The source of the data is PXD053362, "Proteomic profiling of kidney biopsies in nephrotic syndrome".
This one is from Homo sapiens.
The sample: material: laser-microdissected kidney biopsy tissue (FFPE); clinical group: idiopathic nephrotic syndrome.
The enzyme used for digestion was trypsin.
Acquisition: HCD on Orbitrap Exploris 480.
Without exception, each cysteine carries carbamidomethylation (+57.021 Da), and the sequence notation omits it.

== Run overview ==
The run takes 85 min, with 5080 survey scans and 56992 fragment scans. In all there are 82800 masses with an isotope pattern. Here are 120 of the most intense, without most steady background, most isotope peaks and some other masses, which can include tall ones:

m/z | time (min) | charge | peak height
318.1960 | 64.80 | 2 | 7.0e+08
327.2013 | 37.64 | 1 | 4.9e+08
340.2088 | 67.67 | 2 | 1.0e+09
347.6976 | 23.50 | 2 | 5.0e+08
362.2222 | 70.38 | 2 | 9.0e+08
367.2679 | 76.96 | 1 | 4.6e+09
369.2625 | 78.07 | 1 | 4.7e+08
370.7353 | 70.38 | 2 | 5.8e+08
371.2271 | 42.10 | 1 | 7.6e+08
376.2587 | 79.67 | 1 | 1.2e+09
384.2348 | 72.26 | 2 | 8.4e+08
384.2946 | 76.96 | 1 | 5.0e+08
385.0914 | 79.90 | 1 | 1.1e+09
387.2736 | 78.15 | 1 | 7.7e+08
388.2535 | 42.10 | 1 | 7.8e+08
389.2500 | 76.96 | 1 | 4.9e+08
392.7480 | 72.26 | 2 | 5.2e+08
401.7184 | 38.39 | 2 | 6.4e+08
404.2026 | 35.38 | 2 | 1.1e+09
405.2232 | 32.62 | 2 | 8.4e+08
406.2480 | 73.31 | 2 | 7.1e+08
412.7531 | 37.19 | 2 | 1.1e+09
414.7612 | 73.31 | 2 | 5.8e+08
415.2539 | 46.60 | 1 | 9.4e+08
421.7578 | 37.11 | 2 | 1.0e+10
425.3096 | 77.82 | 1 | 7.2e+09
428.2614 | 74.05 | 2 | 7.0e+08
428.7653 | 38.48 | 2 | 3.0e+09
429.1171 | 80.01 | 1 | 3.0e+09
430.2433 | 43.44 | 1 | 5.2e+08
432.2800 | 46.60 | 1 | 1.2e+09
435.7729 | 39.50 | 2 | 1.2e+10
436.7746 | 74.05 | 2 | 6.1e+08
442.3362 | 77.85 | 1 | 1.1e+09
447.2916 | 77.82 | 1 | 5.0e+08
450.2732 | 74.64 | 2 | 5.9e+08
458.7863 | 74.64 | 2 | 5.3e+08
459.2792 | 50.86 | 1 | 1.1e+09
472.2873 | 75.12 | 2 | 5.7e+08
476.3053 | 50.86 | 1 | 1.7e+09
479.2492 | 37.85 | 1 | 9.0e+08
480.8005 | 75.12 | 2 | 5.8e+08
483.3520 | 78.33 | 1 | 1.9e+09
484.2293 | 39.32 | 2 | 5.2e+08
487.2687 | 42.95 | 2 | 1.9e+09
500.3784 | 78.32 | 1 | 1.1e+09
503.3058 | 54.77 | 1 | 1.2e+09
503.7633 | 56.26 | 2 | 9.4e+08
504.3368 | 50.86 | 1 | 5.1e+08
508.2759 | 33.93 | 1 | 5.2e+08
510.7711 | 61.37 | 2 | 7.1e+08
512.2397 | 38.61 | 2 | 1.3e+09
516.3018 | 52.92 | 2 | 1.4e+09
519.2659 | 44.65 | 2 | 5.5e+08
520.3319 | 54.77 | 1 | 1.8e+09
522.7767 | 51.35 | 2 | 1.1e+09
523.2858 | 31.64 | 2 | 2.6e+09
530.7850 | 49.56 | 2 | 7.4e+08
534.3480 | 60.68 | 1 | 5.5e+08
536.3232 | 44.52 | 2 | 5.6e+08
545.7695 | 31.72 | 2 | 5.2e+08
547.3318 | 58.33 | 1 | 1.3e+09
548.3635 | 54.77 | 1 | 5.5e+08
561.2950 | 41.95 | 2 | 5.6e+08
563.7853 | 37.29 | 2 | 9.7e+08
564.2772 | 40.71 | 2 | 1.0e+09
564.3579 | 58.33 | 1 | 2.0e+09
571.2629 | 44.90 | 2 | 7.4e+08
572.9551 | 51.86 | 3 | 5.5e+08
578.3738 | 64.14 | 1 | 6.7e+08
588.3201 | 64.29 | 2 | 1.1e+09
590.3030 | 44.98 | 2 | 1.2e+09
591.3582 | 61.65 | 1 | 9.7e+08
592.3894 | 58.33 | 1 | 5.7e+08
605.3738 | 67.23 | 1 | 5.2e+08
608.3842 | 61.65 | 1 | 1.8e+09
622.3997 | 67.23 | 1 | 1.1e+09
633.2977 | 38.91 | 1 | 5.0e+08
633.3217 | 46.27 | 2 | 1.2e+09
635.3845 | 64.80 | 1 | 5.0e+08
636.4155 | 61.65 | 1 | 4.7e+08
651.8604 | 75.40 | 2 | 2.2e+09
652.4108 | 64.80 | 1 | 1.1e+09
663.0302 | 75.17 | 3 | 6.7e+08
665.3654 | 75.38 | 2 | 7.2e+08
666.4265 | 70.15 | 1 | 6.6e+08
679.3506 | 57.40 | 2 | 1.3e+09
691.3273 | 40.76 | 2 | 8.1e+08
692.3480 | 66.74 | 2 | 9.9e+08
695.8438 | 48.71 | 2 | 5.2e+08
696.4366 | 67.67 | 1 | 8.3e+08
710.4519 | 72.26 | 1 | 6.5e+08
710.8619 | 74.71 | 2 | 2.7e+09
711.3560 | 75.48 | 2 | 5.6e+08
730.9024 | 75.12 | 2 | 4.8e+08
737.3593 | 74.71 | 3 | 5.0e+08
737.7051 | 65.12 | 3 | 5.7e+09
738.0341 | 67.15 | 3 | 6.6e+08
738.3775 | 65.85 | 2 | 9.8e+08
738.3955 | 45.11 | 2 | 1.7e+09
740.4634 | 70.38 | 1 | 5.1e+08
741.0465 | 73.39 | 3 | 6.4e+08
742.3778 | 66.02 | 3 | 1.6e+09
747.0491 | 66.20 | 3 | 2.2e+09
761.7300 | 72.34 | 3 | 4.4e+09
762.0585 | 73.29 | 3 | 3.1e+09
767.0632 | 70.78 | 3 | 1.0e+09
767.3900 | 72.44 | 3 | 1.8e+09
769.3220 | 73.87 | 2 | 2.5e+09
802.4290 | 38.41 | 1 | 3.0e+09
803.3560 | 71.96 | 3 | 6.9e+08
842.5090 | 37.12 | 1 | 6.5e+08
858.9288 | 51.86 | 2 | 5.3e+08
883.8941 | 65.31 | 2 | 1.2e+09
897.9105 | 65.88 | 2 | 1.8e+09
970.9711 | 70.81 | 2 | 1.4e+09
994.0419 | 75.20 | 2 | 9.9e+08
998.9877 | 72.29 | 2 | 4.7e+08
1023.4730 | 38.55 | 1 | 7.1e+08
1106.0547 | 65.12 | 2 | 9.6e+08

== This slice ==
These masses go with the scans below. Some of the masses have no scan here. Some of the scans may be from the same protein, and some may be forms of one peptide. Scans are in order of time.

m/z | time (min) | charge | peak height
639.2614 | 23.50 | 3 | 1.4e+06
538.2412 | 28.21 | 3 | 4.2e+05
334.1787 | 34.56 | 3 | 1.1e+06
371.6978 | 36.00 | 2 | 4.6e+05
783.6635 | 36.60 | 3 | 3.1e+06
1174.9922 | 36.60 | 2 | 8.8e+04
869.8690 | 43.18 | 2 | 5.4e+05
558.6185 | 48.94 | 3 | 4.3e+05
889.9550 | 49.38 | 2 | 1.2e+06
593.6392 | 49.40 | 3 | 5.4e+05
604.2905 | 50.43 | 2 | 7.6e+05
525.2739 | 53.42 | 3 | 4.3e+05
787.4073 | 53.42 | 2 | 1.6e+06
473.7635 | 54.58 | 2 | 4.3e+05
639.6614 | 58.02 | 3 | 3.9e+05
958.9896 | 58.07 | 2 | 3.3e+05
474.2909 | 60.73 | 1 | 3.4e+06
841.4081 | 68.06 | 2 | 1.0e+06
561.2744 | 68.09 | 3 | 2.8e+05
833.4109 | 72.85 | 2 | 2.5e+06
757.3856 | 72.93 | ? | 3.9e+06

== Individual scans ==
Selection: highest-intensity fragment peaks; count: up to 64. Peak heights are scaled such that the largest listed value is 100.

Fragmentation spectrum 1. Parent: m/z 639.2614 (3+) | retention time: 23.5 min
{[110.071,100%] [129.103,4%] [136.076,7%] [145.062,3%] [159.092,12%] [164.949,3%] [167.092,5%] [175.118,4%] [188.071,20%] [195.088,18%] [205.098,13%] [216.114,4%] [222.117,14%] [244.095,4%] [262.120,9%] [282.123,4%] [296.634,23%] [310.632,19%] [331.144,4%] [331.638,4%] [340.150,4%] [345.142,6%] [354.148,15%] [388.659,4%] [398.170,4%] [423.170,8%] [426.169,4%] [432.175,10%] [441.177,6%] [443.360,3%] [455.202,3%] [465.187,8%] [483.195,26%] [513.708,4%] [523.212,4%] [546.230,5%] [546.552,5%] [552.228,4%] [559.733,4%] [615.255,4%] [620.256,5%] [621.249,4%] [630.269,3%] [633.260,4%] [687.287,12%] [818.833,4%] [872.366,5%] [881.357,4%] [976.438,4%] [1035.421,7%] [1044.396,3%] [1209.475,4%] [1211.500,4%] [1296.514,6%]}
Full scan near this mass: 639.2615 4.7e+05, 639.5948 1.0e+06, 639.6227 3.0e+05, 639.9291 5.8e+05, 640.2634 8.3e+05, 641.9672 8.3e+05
Shortlist:
#1 HGSGSGHSSSYGQHGSGSGW 99%
Annotation: 110.07 -> H immonium, 483.20 -> b(6), 310.63 -> b(7)++, 195.09 -> b(2), 354.15 -> b(8)++, 205.10 -> y(1), 159.09 -> W immonium, 687.29 -> y(7), 432.18 -> b(10)-H2O++, 262.12 -> y(2), 465.19 -> b(6)-H2O, 136.08 -> Y immonium, 1035.42 -> y(10), 441.18 -> b(10)++, 345.14 -> b(8)-H2O++, 1296.51 -> y(13), 620.26 -> b(7), 872.37 -> y(9), 167.09 -> a(2), 818.83 -> b(18)-H2O++, 388.66 -> b(9)-H2O++, 615.26 -> b(13)++, 426.17 -> b(5), 1209.48 -> y(12), 1211.50 -> b(13)-H2O, 881.36 -> b(10), 331.14 -> y(3)-H2O, 633.26 -> parent-H2O+++, 282.12 -> b(3), 513.71 -> b(11)-H2O++, 455.20 -> a(6), 1044.40 -> b(11), 145.06 -> int. GS

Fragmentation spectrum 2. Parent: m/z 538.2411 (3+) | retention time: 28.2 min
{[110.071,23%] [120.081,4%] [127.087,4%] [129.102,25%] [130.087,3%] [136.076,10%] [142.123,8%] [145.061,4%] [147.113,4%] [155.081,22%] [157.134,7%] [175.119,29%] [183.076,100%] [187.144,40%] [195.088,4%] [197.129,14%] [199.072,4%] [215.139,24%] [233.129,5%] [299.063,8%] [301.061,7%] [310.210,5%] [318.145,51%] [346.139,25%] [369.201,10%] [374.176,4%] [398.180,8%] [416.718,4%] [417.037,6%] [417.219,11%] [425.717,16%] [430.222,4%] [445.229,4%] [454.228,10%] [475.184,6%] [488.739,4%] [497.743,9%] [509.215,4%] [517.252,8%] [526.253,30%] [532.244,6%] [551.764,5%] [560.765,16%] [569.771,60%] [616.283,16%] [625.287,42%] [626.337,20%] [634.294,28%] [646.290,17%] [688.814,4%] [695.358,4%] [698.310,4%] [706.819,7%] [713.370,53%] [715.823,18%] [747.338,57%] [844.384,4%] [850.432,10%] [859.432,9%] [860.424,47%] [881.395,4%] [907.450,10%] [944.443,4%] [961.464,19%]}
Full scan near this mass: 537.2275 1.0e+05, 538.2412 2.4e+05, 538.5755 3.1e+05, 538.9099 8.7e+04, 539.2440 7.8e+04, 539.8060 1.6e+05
Shortlist:
#1 [+27.9949]-GPYESGSGHSSGLGHR 80%
#2 something unlisted 20%
Annotation: 183.08 -> b(2), 569.77 -> y(12)++, 713.37 -> y(7), 318.15 -> a(3), 625.29 -> y(13)-H2O++, 526.25 -> y(11)++, 175.12 -> y(1), 634.29 -> y(13)++, 346.14 -> b(3), 110.07 -> H immonium, 155.08 -> a(2), 626.34 -> y(6), 715.82 -> y(14)++, 425.72 -> y(8)++, 560.77 -> y(12)-H2O++, 136.08 -> Y immonium, 369.20 -> y(3), 454.23 -> y(9)++, 850.43 -> y(8), 907.45 -> y(9), 497.74 -> y(10)++, 517.25 -> y(11)-H2O++, 706.82 -> y(14)-H2O++, 475.18 -> b(4), 532.24 -> parent-H2O+++, 233.13 -> y(4)-NH3++, 195.09 -> int. GH, 695.36 -> y(7)-H2O, 416.72 -> y(8)-H2O++, 145.06 -> int. SG, 488.74 -> y(10)-H2O++

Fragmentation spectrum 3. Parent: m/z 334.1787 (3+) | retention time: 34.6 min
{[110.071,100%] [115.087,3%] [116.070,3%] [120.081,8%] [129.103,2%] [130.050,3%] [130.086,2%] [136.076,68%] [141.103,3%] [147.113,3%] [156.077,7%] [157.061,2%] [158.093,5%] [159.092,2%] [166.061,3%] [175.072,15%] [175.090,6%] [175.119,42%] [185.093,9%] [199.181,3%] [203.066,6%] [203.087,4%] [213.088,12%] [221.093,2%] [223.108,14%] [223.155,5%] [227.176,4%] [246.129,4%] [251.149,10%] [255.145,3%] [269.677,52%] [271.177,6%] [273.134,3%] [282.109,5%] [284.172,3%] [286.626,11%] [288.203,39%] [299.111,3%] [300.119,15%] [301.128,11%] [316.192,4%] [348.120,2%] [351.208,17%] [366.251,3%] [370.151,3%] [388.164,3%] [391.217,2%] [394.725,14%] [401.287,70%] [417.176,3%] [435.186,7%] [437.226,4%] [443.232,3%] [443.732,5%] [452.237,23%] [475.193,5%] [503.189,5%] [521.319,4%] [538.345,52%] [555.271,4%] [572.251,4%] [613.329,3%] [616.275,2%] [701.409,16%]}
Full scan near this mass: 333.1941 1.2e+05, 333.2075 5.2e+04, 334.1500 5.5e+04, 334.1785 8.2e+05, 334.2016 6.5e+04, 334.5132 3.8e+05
Shortlist:
#1 PDSYHLLR 99%
Annotation: 110.07 -> H immonium, 401.29 -> y(3), 136.08 -> Y immonium, 269.68 -> y(4)++, 538.35 -> y(4), 175.12 -> y(1), 288.20 -> y(2), 452.24 -> y(7)++, 351.21 -> y(5)++, 701.41 -> y(5), 300.12 -> b(3), 175.07 -> int. DS-CO, 394.73 -> y(6)++, 213.09 -> b(2), 301.13 -> int. YH, 251.15 -> int. HL, 185.09 -> a(2), 271.18 -> y(2)-NH3, 203.07 -> int. DS, 503.19 -> int. DSYH, 282.11 -> b(3)-H2O, 223.16 -> int. HL-CO, 158.09 -> y(1)-NH3, 521.32 -> y(4)-NH3, 227.18 -> int. LL, 443.23 -> y(7)-H2O++, 199.18 -> int. LL-CO, 388.16 -> int. SYH, 273.13 -> int. YH-CO, 370.15 -> int. SYH-H2O

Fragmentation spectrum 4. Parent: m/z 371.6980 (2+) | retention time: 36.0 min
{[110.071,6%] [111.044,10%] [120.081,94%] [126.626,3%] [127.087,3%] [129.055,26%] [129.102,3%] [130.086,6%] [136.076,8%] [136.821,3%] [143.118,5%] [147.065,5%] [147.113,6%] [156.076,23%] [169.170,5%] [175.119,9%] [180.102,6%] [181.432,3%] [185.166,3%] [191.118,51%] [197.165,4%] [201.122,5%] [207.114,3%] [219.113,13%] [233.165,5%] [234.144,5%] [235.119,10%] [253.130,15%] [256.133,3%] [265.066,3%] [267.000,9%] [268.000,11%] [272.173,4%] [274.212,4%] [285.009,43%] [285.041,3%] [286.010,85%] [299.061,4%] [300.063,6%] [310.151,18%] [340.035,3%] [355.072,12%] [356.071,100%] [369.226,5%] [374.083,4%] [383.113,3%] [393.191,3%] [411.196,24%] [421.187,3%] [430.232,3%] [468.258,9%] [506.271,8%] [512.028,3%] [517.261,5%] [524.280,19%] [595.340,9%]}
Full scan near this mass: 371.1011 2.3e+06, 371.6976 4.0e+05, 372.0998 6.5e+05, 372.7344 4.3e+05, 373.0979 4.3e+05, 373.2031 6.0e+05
Shortlist:
#1 AFLTGPH 99%
Annotation: 120.08 -> F immonium, 191.12 -> a(2), 411.20 -> y(4), 156.08 -> y(1), 524.28 -> y(5), 310.15 -> y(3), 253.13 -> y(2), 219.11 -> b(2), 235.12 -> y(2)-H2O, 506.27 -> y(5)-H2O, 110.07 -> H immonium, 393.19 -> y(4)-H2O

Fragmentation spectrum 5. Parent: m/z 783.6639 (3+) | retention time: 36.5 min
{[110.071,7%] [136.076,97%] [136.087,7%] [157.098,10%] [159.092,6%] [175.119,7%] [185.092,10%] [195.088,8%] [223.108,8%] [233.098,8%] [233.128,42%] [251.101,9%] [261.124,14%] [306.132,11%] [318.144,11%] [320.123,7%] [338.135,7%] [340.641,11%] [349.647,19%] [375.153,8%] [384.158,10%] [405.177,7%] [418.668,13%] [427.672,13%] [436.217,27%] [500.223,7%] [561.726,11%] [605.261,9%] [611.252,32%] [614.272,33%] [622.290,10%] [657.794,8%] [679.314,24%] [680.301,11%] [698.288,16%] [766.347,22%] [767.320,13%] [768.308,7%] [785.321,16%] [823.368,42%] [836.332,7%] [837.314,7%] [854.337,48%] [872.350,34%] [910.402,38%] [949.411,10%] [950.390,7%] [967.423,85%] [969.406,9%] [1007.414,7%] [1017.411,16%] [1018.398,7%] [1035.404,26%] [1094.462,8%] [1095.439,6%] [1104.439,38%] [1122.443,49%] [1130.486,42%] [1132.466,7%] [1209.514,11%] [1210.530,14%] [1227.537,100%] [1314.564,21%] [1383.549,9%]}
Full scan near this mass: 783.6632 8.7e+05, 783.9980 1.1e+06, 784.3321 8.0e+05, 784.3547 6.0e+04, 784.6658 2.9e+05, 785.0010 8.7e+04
Shortlist:
#1 HGSGSGQSSSYSPYGSGSGWSSSR 99%
Annotation: 1227.54 -> y(12), 136.08 -> Y immonium, 967.42 -> y(10), 1122.44 -> b(12), 854.34 -> b(10)-H2O, 823.37 -> y(8), 1130.49 -> y(11), 233.13 -> int. PY-CO, 910.40 -> y(9), 1104.44 -> b(12)-H2O, 872.35 -> b(10), 614.27 -> y(12)++, 611.25 -> b(7), 436.22 -> y(4), 1035.40 -> b(11), 679.31 -> y(6), 766.35 -> y(7), 1314.56 -> y(13), 349.65 -> b(8)++, 1017.41 -> b(11)-H2O, 698.29 -> b(8), 785.32 -> b(9), 261.12 -> int. PY, 427.67 -> b(10)-H2O++, 1209.51 -> y(12)-H2O, 318.14 -> int. PYG, 561.73 -> b(12)++, 306.13 -> b(7)++, 340.64 -> b(8)-H2O++, 157.10 -> int. SP-CO, 949.41 -> y(10)-H2O, 622.29 -> y(5), 384.16 -> b(9)-H2O++, 185.09 -> int. SP, 251.10 -> int. SY, 605.26 -> y(5)-NH3, 657.79 -> y(13)++, 195.09 -> b(2), 233.10 -> b(6)-H2O++, 223.11 -> int. SY-CO, 338.14 -> int. SSY, 320.12 -> int. SSY-H2O, 950.39 -> y(10)-NH3, 405.18 -> int. SPYG, 175.12 -> y(1), 1007.41 -> a(11), 1018.40 -> b(11)-NH3, 110.07 -> H immonium, 159.09 -> W immonium

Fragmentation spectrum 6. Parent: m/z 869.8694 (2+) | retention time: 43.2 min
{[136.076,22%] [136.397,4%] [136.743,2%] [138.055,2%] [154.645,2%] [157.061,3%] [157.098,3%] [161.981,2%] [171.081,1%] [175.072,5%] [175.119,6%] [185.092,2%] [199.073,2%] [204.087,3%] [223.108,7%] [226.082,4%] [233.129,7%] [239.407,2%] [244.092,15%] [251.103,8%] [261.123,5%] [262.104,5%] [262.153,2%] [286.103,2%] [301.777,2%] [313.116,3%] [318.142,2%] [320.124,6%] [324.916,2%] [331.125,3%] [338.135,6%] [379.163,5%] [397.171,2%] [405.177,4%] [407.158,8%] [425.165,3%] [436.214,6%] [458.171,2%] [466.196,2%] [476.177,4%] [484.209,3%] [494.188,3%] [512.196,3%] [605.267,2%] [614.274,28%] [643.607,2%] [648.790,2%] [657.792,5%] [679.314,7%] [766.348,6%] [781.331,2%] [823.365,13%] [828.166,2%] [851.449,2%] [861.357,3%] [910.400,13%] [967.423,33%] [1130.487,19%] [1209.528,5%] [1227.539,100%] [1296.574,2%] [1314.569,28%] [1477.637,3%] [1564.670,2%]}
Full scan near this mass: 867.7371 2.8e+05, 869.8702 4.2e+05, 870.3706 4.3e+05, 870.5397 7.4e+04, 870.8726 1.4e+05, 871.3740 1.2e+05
Relative to scan 5, the neutral mass is about 610.25 Da lighter. Shared peaks include that scan's y(8), y(9), y(10), y(11), y(12), y(12)++, y(13) and y(13)++. Shifted by that mass: scan 5's b(9) to 175.07 (b(2) here), b(10) to 262.10 (b(3) here), b(11) to 425.17 (b(4) here), b(12) to 512.20 (b(5) here).
Shortlist:
#1 SSSYSPYGSGSGWSSSR 99%
Annotation: 1227.54 -> y(12), 967.42 -> y(10), 614.27 -> y(12)++, 1314.57 -> y(13), 136.08 -> Y immonium, 1130.49 -> y(11), 244.09 -> b(3)-H2O, 823.37 -> y(8), 910.40 -> y(9), 251.10 -> int. SY, 407.16 -> b(4)-H2O, 233.13 -> int. PY-CO, 223.11 -> int. SY-CO, 679.31 -> y(6), 320.12 -> int. SSY-H2O, 338.14 -> int. SSY, 175.12 -> y(1), 436.21 -> y(4), 766.35 -> y(7), 1209.53 -> y(12)-H2O, 175.07 -> b(2), 261.12 -> int. PY, 262.10 -> b(3), 657.79 -> y(13)++, 405.18 -> int. SPYG, 861.36 -> parent-NH3++, 494.19 -> b(5)-H2O, 425.17 -> b(4), 484.21 -> y(10)++, 157.06 -> b(2)-H2O, 157.10 -> int. SP-CO, 512.20 -> b(5), 1477.64 -> y(14), 185.09 -> int. SP, 648.79 -> y(13)-H2O++, 1564.67 -> y(15), 262.15 -> y(2), 605.27 -> y(5)-NH3, 1296.57 -> y(13)-H2O, 397.17 -> a(4)

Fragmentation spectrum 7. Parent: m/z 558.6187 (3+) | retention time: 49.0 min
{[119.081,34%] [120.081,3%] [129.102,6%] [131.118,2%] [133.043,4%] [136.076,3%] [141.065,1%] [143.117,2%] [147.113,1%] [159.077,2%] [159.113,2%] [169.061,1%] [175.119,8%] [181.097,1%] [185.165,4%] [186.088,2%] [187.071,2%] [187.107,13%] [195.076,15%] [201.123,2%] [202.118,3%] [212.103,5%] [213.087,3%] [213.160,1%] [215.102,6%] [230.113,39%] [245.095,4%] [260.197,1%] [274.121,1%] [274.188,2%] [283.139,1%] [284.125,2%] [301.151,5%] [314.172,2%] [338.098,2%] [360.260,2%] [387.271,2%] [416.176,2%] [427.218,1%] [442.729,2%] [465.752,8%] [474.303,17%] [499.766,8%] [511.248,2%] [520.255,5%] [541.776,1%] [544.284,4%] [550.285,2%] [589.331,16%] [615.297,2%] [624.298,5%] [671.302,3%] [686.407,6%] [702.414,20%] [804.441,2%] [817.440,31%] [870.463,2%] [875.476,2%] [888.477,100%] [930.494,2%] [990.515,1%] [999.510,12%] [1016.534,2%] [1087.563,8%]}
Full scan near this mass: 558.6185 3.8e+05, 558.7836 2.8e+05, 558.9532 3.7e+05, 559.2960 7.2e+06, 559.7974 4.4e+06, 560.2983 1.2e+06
Shortlist:
#1 DVVICPDASLEDAK[+14.0157]K 35%
#2 something unlisted 65%
Annotation: 187.11 -> a(2), 1087.56 -> y(10), 215.10 -> b(2), 129.10 -> y(1)-H2O, 624.30 -> y(11)++, 544.28 -> y(10)++, 133.04 -> C(cam) immonium, 314.17 -> b(3), 804.44 -> y(7), 615.30 -> y(11)-H2O++, 875.48 -> y(8), 360.26 -> y(3), 990.52 -> y(9), 147.11 -> y(1)

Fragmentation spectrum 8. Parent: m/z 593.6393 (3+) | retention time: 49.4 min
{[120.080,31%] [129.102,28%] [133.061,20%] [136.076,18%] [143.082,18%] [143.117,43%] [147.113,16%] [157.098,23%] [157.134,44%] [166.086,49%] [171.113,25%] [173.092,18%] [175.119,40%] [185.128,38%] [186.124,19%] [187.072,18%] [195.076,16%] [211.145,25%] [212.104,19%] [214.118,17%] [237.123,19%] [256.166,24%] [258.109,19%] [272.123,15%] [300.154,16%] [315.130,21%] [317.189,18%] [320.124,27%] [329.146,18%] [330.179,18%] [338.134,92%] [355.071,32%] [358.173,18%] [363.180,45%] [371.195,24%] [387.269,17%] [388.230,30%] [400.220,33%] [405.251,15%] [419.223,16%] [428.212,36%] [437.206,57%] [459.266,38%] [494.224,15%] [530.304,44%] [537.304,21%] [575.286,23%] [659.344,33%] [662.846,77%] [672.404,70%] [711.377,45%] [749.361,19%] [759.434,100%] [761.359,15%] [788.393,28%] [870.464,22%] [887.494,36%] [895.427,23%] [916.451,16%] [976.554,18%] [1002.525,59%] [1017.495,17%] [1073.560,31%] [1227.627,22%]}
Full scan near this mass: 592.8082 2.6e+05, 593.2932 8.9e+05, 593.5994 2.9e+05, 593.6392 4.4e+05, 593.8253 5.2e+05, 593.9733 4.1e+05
Shortlist:
#1 GGVGSPPPLTQEEAAAAAR 99%
Annotation: 662.85 -> y(13)++, 437.21 -> b(6)-H2O, 711.38 -> y(14)++, 530.30 -> y(6), 175.12 -> y(1), 459.27 -> y(5), 659.34 -> y(7), 388.23 -> y(4), 788.39 -> y(8), 1227.63 -> y(12), 537.30 -> int. PPLTQ, 186.12 -> a(3), 317.19 -> y(3), 358.17 -> b(5), 330.18 -> y(7)++, 1017.50 -> y(10), 214.12 -> b(3), 916.45 -> y(9), 405.25 -> int. PPPL, 272.12 -> int. EAA
Further peaks fit a co-eluting peptide: LADQSGLDVIR [z=2] - 185.13 -> b(2), 300.15 -> b(3), 387.27 -> y(3), 428.21 -> b(4), 672.40 -> y(6), 759.43 -> y(7), 887.49 -> y(8), 1002.53 -> y(9), 1073.56 -> y(10)

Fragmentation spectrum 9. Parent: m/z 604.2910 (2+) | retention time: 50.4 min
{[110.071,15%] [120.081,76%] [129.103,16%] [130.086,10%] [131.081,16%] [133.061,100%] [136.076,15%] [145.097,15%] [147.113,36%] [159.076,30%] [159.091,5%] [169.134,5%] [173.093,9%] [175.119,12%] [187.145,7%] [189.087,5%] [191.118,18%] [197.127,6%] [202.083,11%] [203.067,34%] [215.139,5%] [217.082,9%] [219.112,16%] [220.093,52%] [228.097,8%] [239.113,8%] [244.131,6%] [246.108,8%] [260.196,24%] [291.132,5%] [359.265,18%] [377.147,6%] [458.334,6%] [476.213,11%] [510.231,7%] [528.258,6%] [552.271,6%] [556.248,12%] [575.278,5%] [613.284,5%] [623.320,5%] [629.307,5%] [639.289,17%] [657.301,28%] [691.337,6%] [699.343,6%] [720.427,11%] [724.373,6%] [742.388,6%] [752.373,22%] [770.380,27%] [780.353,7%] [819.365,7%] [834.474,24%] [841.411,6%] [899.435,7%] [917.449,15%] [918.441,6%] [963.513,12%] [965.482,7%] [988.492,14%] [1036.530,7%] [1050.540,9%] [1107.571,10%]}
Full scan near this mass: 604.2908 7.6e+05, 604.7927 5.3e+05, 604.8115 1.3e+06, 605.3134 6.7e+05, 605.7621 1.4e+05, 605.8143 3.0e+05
Shortlist:
#1 FAAEHTIFASN 99%
Annotation: 133.06 -> y(1), 120.08 -> F immonium, 220.09 -> y(2), 203.07 -> y(2)-NH3, 159.08 -> int. AS, 657.30 -> b(6), 770.38 -> b(7), 752.37 -> b(7)-H2O, 191.12 -> a(2), 639.29 -> b(6)-H2O, 219.11 -> b(2), 131.08 -> int. AS-CO, 917.45 -> b(8), 110.07 -> H immonium, 988.49 -> b(9), 556.25 -> b(5), 202.08 -> y(2)-H2O, 239.11 -> int. HT, 187.15 -> int. TI-CO, 899.44 -> b(8)-H2O, 742.39 -> a(7), 197.13 -> int. TI-H2O, 918.44 -> y(8), 528.26 -> a(5), 629.31 -> a(6), 291.13 -> y(3), 215.14 -> int. TI

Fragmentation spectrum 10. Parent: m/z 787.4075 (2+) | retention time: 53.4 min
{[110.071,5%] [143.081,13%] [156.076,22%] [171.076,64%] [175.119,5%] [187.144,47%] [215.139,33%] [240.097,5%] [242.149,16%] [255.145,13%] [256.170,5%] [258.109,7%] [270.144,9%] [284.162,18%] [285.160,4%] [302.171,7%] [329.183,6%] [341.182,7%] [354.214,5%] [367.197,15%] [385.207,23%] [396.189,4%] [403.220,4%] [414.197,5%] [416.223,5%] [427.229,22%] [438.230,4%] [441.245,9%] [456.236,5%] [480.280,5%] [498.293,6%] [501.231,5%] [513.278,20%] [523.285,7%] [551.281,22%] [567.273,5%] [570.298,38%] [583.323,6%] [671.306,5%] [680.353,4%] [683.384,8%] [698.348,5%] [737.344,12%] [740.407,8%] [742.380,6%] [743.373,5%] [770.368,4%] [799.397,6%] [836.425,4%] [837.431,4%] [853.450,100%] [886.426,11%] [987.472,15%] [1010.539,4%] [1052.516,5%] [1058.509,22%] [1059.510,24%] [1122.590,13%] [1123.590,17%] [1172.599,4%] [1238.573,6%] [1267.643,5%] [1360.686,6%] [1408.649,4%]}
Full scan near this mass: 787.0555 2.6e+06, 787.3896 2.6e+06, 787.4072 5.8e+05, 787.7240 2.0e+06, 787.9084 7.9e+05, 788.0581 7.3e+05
Shortlist:
#1 TLSTIATSTDAASVVH 99%
Annotation: 187.14 -> a(2), 215.14 -> b(2), 1059.51 -> y(11) 13C, 385.21 -> b(4)-H2O, 156.08 -> y(1), 1058.51 -> y(11), 284.16 -> b(3)-H2O, 987.47 -> y(10), 255.15 -> y(2), 886.43 -> y(9), 441.25 -> y(4), 302.17 -> b(3), 258.11 -> int. DAA, 583.32 -> y(6), 799.40 -> y(8), 329.18 -> int. AASV, 498.29 -> b(5)-H2O, 698.35 -> y(7), 354.21 -> y(3), 110.07 -> H immonium, 403.22 -> b(4)

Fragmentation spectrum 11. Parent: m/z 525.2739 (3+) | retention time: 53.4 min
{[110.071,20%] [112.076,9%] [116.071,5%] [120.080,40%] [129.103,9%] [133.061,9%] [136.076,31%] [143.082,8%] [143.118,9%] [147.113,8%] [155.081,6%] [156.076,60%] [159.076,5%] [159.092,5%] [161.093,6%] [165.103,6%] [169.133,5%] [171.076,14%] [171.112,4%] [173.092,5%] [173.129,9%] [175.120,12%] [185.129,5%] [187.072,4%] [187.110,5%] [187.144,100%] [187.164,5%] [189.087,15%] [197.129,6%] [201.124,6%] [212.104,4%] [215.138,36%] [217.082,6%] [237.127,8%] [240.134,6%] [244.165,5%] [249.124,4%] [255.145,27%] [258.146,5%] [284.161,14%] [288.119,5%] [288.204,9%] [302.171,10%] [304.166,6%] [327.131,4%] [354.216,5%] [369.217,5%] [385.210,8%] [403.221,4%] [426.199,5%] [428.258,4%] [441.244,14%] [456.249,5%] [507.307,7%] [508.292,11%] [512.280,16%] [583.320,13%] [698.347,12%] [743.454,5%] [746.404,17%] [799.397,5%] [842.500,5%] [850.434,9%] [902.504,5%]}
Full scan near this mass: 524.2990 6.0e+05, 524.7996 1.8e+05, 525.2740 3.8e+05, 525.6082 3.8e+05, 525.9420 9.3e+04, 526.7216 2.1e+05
Same neutral mass as scan 10, in a different charge state and at about the same time. The peaks in common include scan 10's b(4), y(1), y(2), y(3), y(4), y(6), y(7) and y(8).
Shortlist:
#1 TLSTIATSTDAASVVH 99%
Annotation: 187.14 -> a(2), 156.08 -> y(1), 215.14 -> b(2), 255.15 -> y(2), 110.07 -> H immonium, 512.28 -> y(5), 189.09 -> int. ST, 284.16 -> b(3)-H2O, 441.24 -> y(4), 171.08 -> int. ST-H2O, 583.32 -> y(6), 698.35 -> y(7), 302.17 -> b(3), 173.13 -> int. LS-CO, 143.08 -> int. AA, 385.21 -> b(4)-H2O, 161.09 -> int. ST-CO, 197.13 -> b(2)-H2O, 155.08 -> int. AT-H2O, 217.08 -> int. TD, 201.12 -> int. LS, 240.13 -> int. ASV-H2O, 159.08 -> int. AS, 173.09 -> int. AT, 185.13 -> int. IA, 354.22 -> y(3), 288.12 -> int. TDA, 258.15 -> int. ASV, 799.40 -> y(8), 187.07 -> int. DA, 403.22 -> b(4)

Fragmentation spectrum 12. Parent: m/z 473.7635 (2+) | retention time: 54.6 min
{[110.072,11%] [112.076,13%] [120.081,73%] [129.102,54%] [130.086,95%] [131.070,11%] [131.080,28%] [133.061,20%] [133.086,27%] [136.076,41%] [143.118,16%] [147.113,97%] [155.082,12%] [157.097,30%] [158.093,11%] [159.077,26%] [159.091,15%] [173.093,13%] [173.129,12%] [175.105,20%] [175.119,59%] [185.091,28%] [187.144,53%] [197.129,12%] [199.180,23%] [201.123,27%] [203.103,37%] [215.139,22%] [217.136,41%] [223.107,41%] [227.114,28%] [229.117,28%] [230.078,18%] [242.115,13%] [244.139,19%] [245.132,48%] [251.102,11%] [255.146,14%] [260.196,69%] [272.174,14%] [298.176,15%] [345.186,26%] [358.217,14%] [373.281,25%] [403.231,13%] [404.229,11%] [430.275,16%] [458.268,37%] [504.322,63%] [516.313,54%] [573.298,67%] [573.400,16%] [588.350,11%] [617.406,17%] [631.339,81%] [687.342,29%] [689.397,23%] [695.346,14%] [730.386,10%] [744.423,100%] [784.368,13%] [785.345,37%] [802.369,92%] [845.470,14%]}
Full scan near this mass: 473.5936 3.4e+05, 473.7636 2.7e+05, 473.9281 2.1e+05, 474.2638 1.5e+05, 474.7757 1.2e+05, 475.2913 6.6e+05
Shortlist:
#1 TTLDLLDR 99%
Annotation: 744.42 -> y(6), 631.34 -> y(5), 175.12 -> y(1), 516.31 -> y(4), 203.10 -> b(2), 185.09 -> b(2)-H2O, 175.11 -> a(2), 298.18 -> b(3)-H2O, 845.47 -> y(7), 403.23 -> y(3), 158.09 -> y(1)-NH3

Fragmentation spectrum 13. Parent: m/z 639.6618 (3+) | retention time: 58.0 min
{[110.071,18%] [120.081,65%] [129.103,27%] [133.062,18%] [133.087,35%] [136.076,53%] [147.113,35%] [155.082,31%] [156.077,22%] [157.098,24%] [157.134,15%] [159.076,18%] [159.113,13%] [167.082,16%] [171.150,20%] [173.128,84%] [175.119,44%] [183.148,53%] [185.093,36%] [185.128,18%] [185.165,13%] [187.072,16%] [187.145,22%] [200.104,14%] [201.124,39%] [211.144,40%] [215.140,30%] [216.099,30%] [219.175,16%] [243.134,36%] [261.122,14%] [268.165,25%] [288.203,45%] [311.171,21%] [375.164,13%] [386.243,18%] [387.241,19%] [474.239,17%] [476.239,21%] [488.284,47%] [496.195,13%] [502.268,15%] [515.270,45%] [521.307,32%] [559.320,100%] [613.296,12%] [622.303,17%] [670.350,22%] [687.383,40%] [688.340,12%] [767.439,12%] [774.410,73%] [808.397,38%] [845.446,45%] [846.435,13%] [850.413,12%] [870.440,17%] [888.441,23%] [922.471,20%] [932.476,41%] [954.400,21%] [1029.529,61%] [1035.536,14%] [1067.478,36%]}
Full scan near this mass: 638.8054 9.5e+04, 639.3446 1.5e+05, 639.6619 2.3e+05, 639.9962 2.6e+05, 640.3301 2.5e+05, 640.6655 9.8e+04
Shortlist:
#1 TVGPIAYGEPSASQAAELR 99%
Annotation: 559.32 -> y(5), 173.13 -> a(2), 774.41 -> y(7), 1029.53 -> y(10), 183.15 -> int. PI-CO, 136.08 -> Y immonium, 488.28 -> y(4), 845.45 -> y(8), 515.27 -> y(10)++, 288.20 -> y(2), 175.12 -> y(1), 932.48 -> y(9), 687.38 -> y(6), 211.14 -> int. PI, 201.12 -> b(2), 243.13 -> int. EL, 185.09 -> int. PS, 521.31 -> b(6)-H2O, 155.08 -> int. GP, 216.10 -> int. SQ, 215.14 -> int. EL-CO, 129.10 -> int. VG-CO, 268.17 -> int. GPI, 157.10 -> int. VG, 888.44 -> b(9), 670.35 -> y(6)-NH3, 185.13 -> int. IA, 159.08 -> int. SA, 870.44 -> b(9)-H2O, 187.07 -> int. GE, 167.08 -> int. PS-H2O, 157.13 -> int. IA-CO, 502.27 -> int. PIAYG, 200.10 -> int. QA, 850.41 -> y(17)-NH3++

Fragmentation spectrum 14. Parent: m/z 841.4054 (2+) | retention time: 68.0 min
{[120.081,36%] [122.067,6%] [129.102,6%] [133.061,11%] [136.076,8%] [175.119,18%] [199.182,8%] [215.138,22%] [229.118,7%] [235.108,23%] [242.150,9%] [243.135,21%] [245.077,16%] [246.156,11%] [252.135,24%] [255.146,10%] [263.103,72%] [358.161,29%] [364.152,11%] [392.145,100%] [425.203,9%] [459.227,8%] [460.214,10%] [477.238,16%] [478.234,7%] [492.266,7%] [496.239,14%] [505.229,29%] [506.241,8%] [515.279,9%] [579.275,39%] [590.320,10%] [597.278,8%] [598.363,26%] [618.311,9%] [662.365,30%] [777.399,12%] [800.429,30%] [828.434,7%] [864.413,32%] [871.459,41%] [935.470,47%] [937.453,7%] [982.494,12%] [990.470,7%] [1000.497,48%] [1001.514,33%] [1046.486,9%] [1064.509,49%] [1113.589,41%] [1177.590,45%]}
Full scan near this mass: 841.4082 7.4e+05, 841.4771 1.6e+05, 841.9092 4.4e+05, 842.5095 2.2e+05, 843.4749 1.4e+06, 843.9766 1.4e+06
Shortlist:
#1 FDEILEASDGIM[+15.9949]VAR 99%
Annotation: 392.15 -> b(3), 263.10 -> b(2), 1064.51 -> y(10), 935.47 -> y(9), 1177.59 -> y(11), 1113.59 -> y(11)-CH4SO, 871.46 -> y(9)-CH4SO, 120.08 -> F immonium, 800.43 -> y(8)-CH4SO, 662.37 -> y(6), 505.23 -> b(4), 358.16 -> int. DEI, 598.36 -> y(6)-CH4SO, 235.11 -> a(2), 215.14 -> int. EI-CO, 243.14 -> int. EI, 175.12 -> y(1), 245.08 -> int. DE, 477.24 -> a(4), 777.40 -> y(7), 364.15 -> a(3), 246.16 -> y(2), 590.32 -> a(5), 1046.49 -> y(10)-H2O, 618.31 -> b(5), 459.23 -> y(9)-H2O++, 492.27 -> y(4)

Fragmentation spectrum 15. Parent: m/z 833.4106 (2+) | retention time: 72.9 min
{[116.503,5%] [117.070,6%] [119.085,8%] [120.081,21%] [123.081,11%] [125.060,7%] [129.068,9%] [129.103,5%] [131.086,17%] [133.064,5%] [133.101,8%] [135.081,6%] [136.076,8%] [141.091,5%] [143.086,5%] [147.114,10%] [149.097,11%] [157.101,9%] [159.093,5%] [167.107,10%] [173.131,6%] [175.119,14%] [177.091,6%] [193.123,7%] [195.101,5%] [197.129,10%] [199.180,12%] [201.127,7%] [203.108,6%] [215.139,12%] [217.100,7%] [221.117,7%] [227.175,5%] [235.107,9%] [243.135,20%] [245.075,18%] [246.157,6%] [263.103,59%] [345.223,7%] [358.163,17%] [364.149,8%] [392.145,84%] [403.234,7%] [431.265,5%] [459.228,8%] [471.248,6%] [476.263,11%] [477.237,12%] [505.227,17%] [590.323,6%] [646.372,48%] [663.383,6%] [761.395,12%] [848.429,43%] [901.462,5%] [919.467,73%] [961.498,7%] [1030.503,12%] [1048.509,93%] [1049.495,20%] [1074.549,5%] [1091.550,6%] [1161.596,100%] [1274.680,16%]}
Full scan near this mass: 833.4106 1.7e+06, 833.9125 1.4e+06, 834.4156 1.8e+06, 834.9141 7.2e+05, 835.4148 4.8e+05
Relative to scan 14, this peptide measures about 15.99 Da lighter. Recurring here: scan 14's b(2), b(3), b(4), y(1) and y(2). Moved by the same mass: that scan's y(6) to 646.37, y(7) to 761.40, y(9) to 919.47, y(10) to 1048.51, y(11) to 1161.60.
Shortlist:
#1 FDEILEASDGIMVAR 99%
Annotation: 1161.60 -> y(11), 1048.51 -> y(10), 392.15 -> b(3), 919.47 -> y(9), 263.10 -> b(2), 646.37 -> y(6), 848.43 -> y(8), 120.08 -> F immonium, 243.14 -> int. EI, 245.08 -> int. DE, 358.16 -> int. DEI, 505.23 -> b(4), 1274.68 -> y(12), 175.12 -> y(1), 477.24 -> a(4), 761.40 -> y(7), 1030.50 -> y(10)-H2O, 199.18 -> int. IL-CO, 215.14 -> int. EI-CO, 476.26 -> y(4), 235.11 -> a(2), 364.15 -> a(3), 345.22 -> y(3), 471.25 -> int. DEIL, 246.16 -> y(2), 227.18 -> int. IL, 901.46 -> y(9)-H2O

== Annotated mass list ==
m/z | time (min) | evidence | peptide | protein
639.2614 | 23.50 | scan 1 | HGSGSGHSSSYGQHGSGSGW | HRNR, a contaminant
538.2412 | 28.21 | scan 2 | [+27.9949]-GPYESGSGHSSGLGHR (uncertain) | HRNR, a contaminant, if the peptide is right
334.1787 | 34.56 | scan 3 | PDSYHLLR | SLC5A2
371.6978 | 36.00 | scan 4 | AFLTGPH | GSTT1
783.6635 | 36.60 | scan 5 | HGSGSGQSSSYSPYGSGSGWSSSR | HRNR, a contaminant
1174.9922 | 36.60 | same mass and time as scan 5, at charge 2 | HGSGSGQSSSYSPYGSGSGWSSSR | HRNR, a contaminant
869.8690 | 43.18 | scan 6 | SSSYSPYGSGSGWSSSR | HRNR, a contaminant
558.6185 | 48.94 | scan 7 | DVVICPDASLEDAK[+14.0157]K (only a guess) | PARK7, if the peptide is right
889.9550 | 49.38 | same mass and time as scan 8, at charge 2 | GGVGSPPPLTQEEAAAAAR | SLC5A2
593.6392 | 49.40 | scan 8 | GGVGSPPPLTQEEAAAAAR | SLC5A2
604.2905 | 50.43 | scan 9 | FAAEHTIFASN | HADH
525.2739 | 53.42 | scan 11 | TLSTIATSTDAASVVH | HADH
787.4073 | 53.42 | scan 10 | TLSTIATSTDAASVVH | HADH
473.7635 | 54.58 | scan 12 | TTLDLLDR | ISOC2
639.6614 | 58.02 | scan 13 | TVGPIAYGEPSASQAAELR | MACROD1
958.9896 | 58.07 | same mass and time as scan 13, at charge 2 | TVGPIAYGEPSASQAAELR | MACROD1
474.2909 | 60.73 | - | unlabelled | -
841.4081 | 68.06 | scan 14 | FDEILEASDGIM[+15.9949]VAR | PKM
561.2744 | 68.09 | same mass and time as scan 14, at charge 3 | FDEILEASDGIM[+15.9949]VAR | PKM
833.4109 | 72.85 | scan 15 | FDEILEASDGIMVAR | PKM
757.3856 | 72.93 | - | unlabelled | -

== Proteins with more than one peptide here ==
- Scans 1, 5 and 6: 3 peptides of Hornerin (HRNR, Q86YZ3), a common contaminant. These scans cover residues 1365-1384 and 1484-1507 of its 2850 residues. Scan 2 may belong here too.
- Scans 3 and 8: 2 peptides of Sodium/glucose cotransporter 2 (SLC5A2, P31639). These scans cover residues 260-267 and 620-638 of its 672 residues.
- Scans 9, 10 and 11: 2 peptides of Hydroxyacyl-coenzyme A dehydrogenase, mitochondrial (HADH, Q16836). These scans cover residues 96-111 and 137-147 of its 314 residues.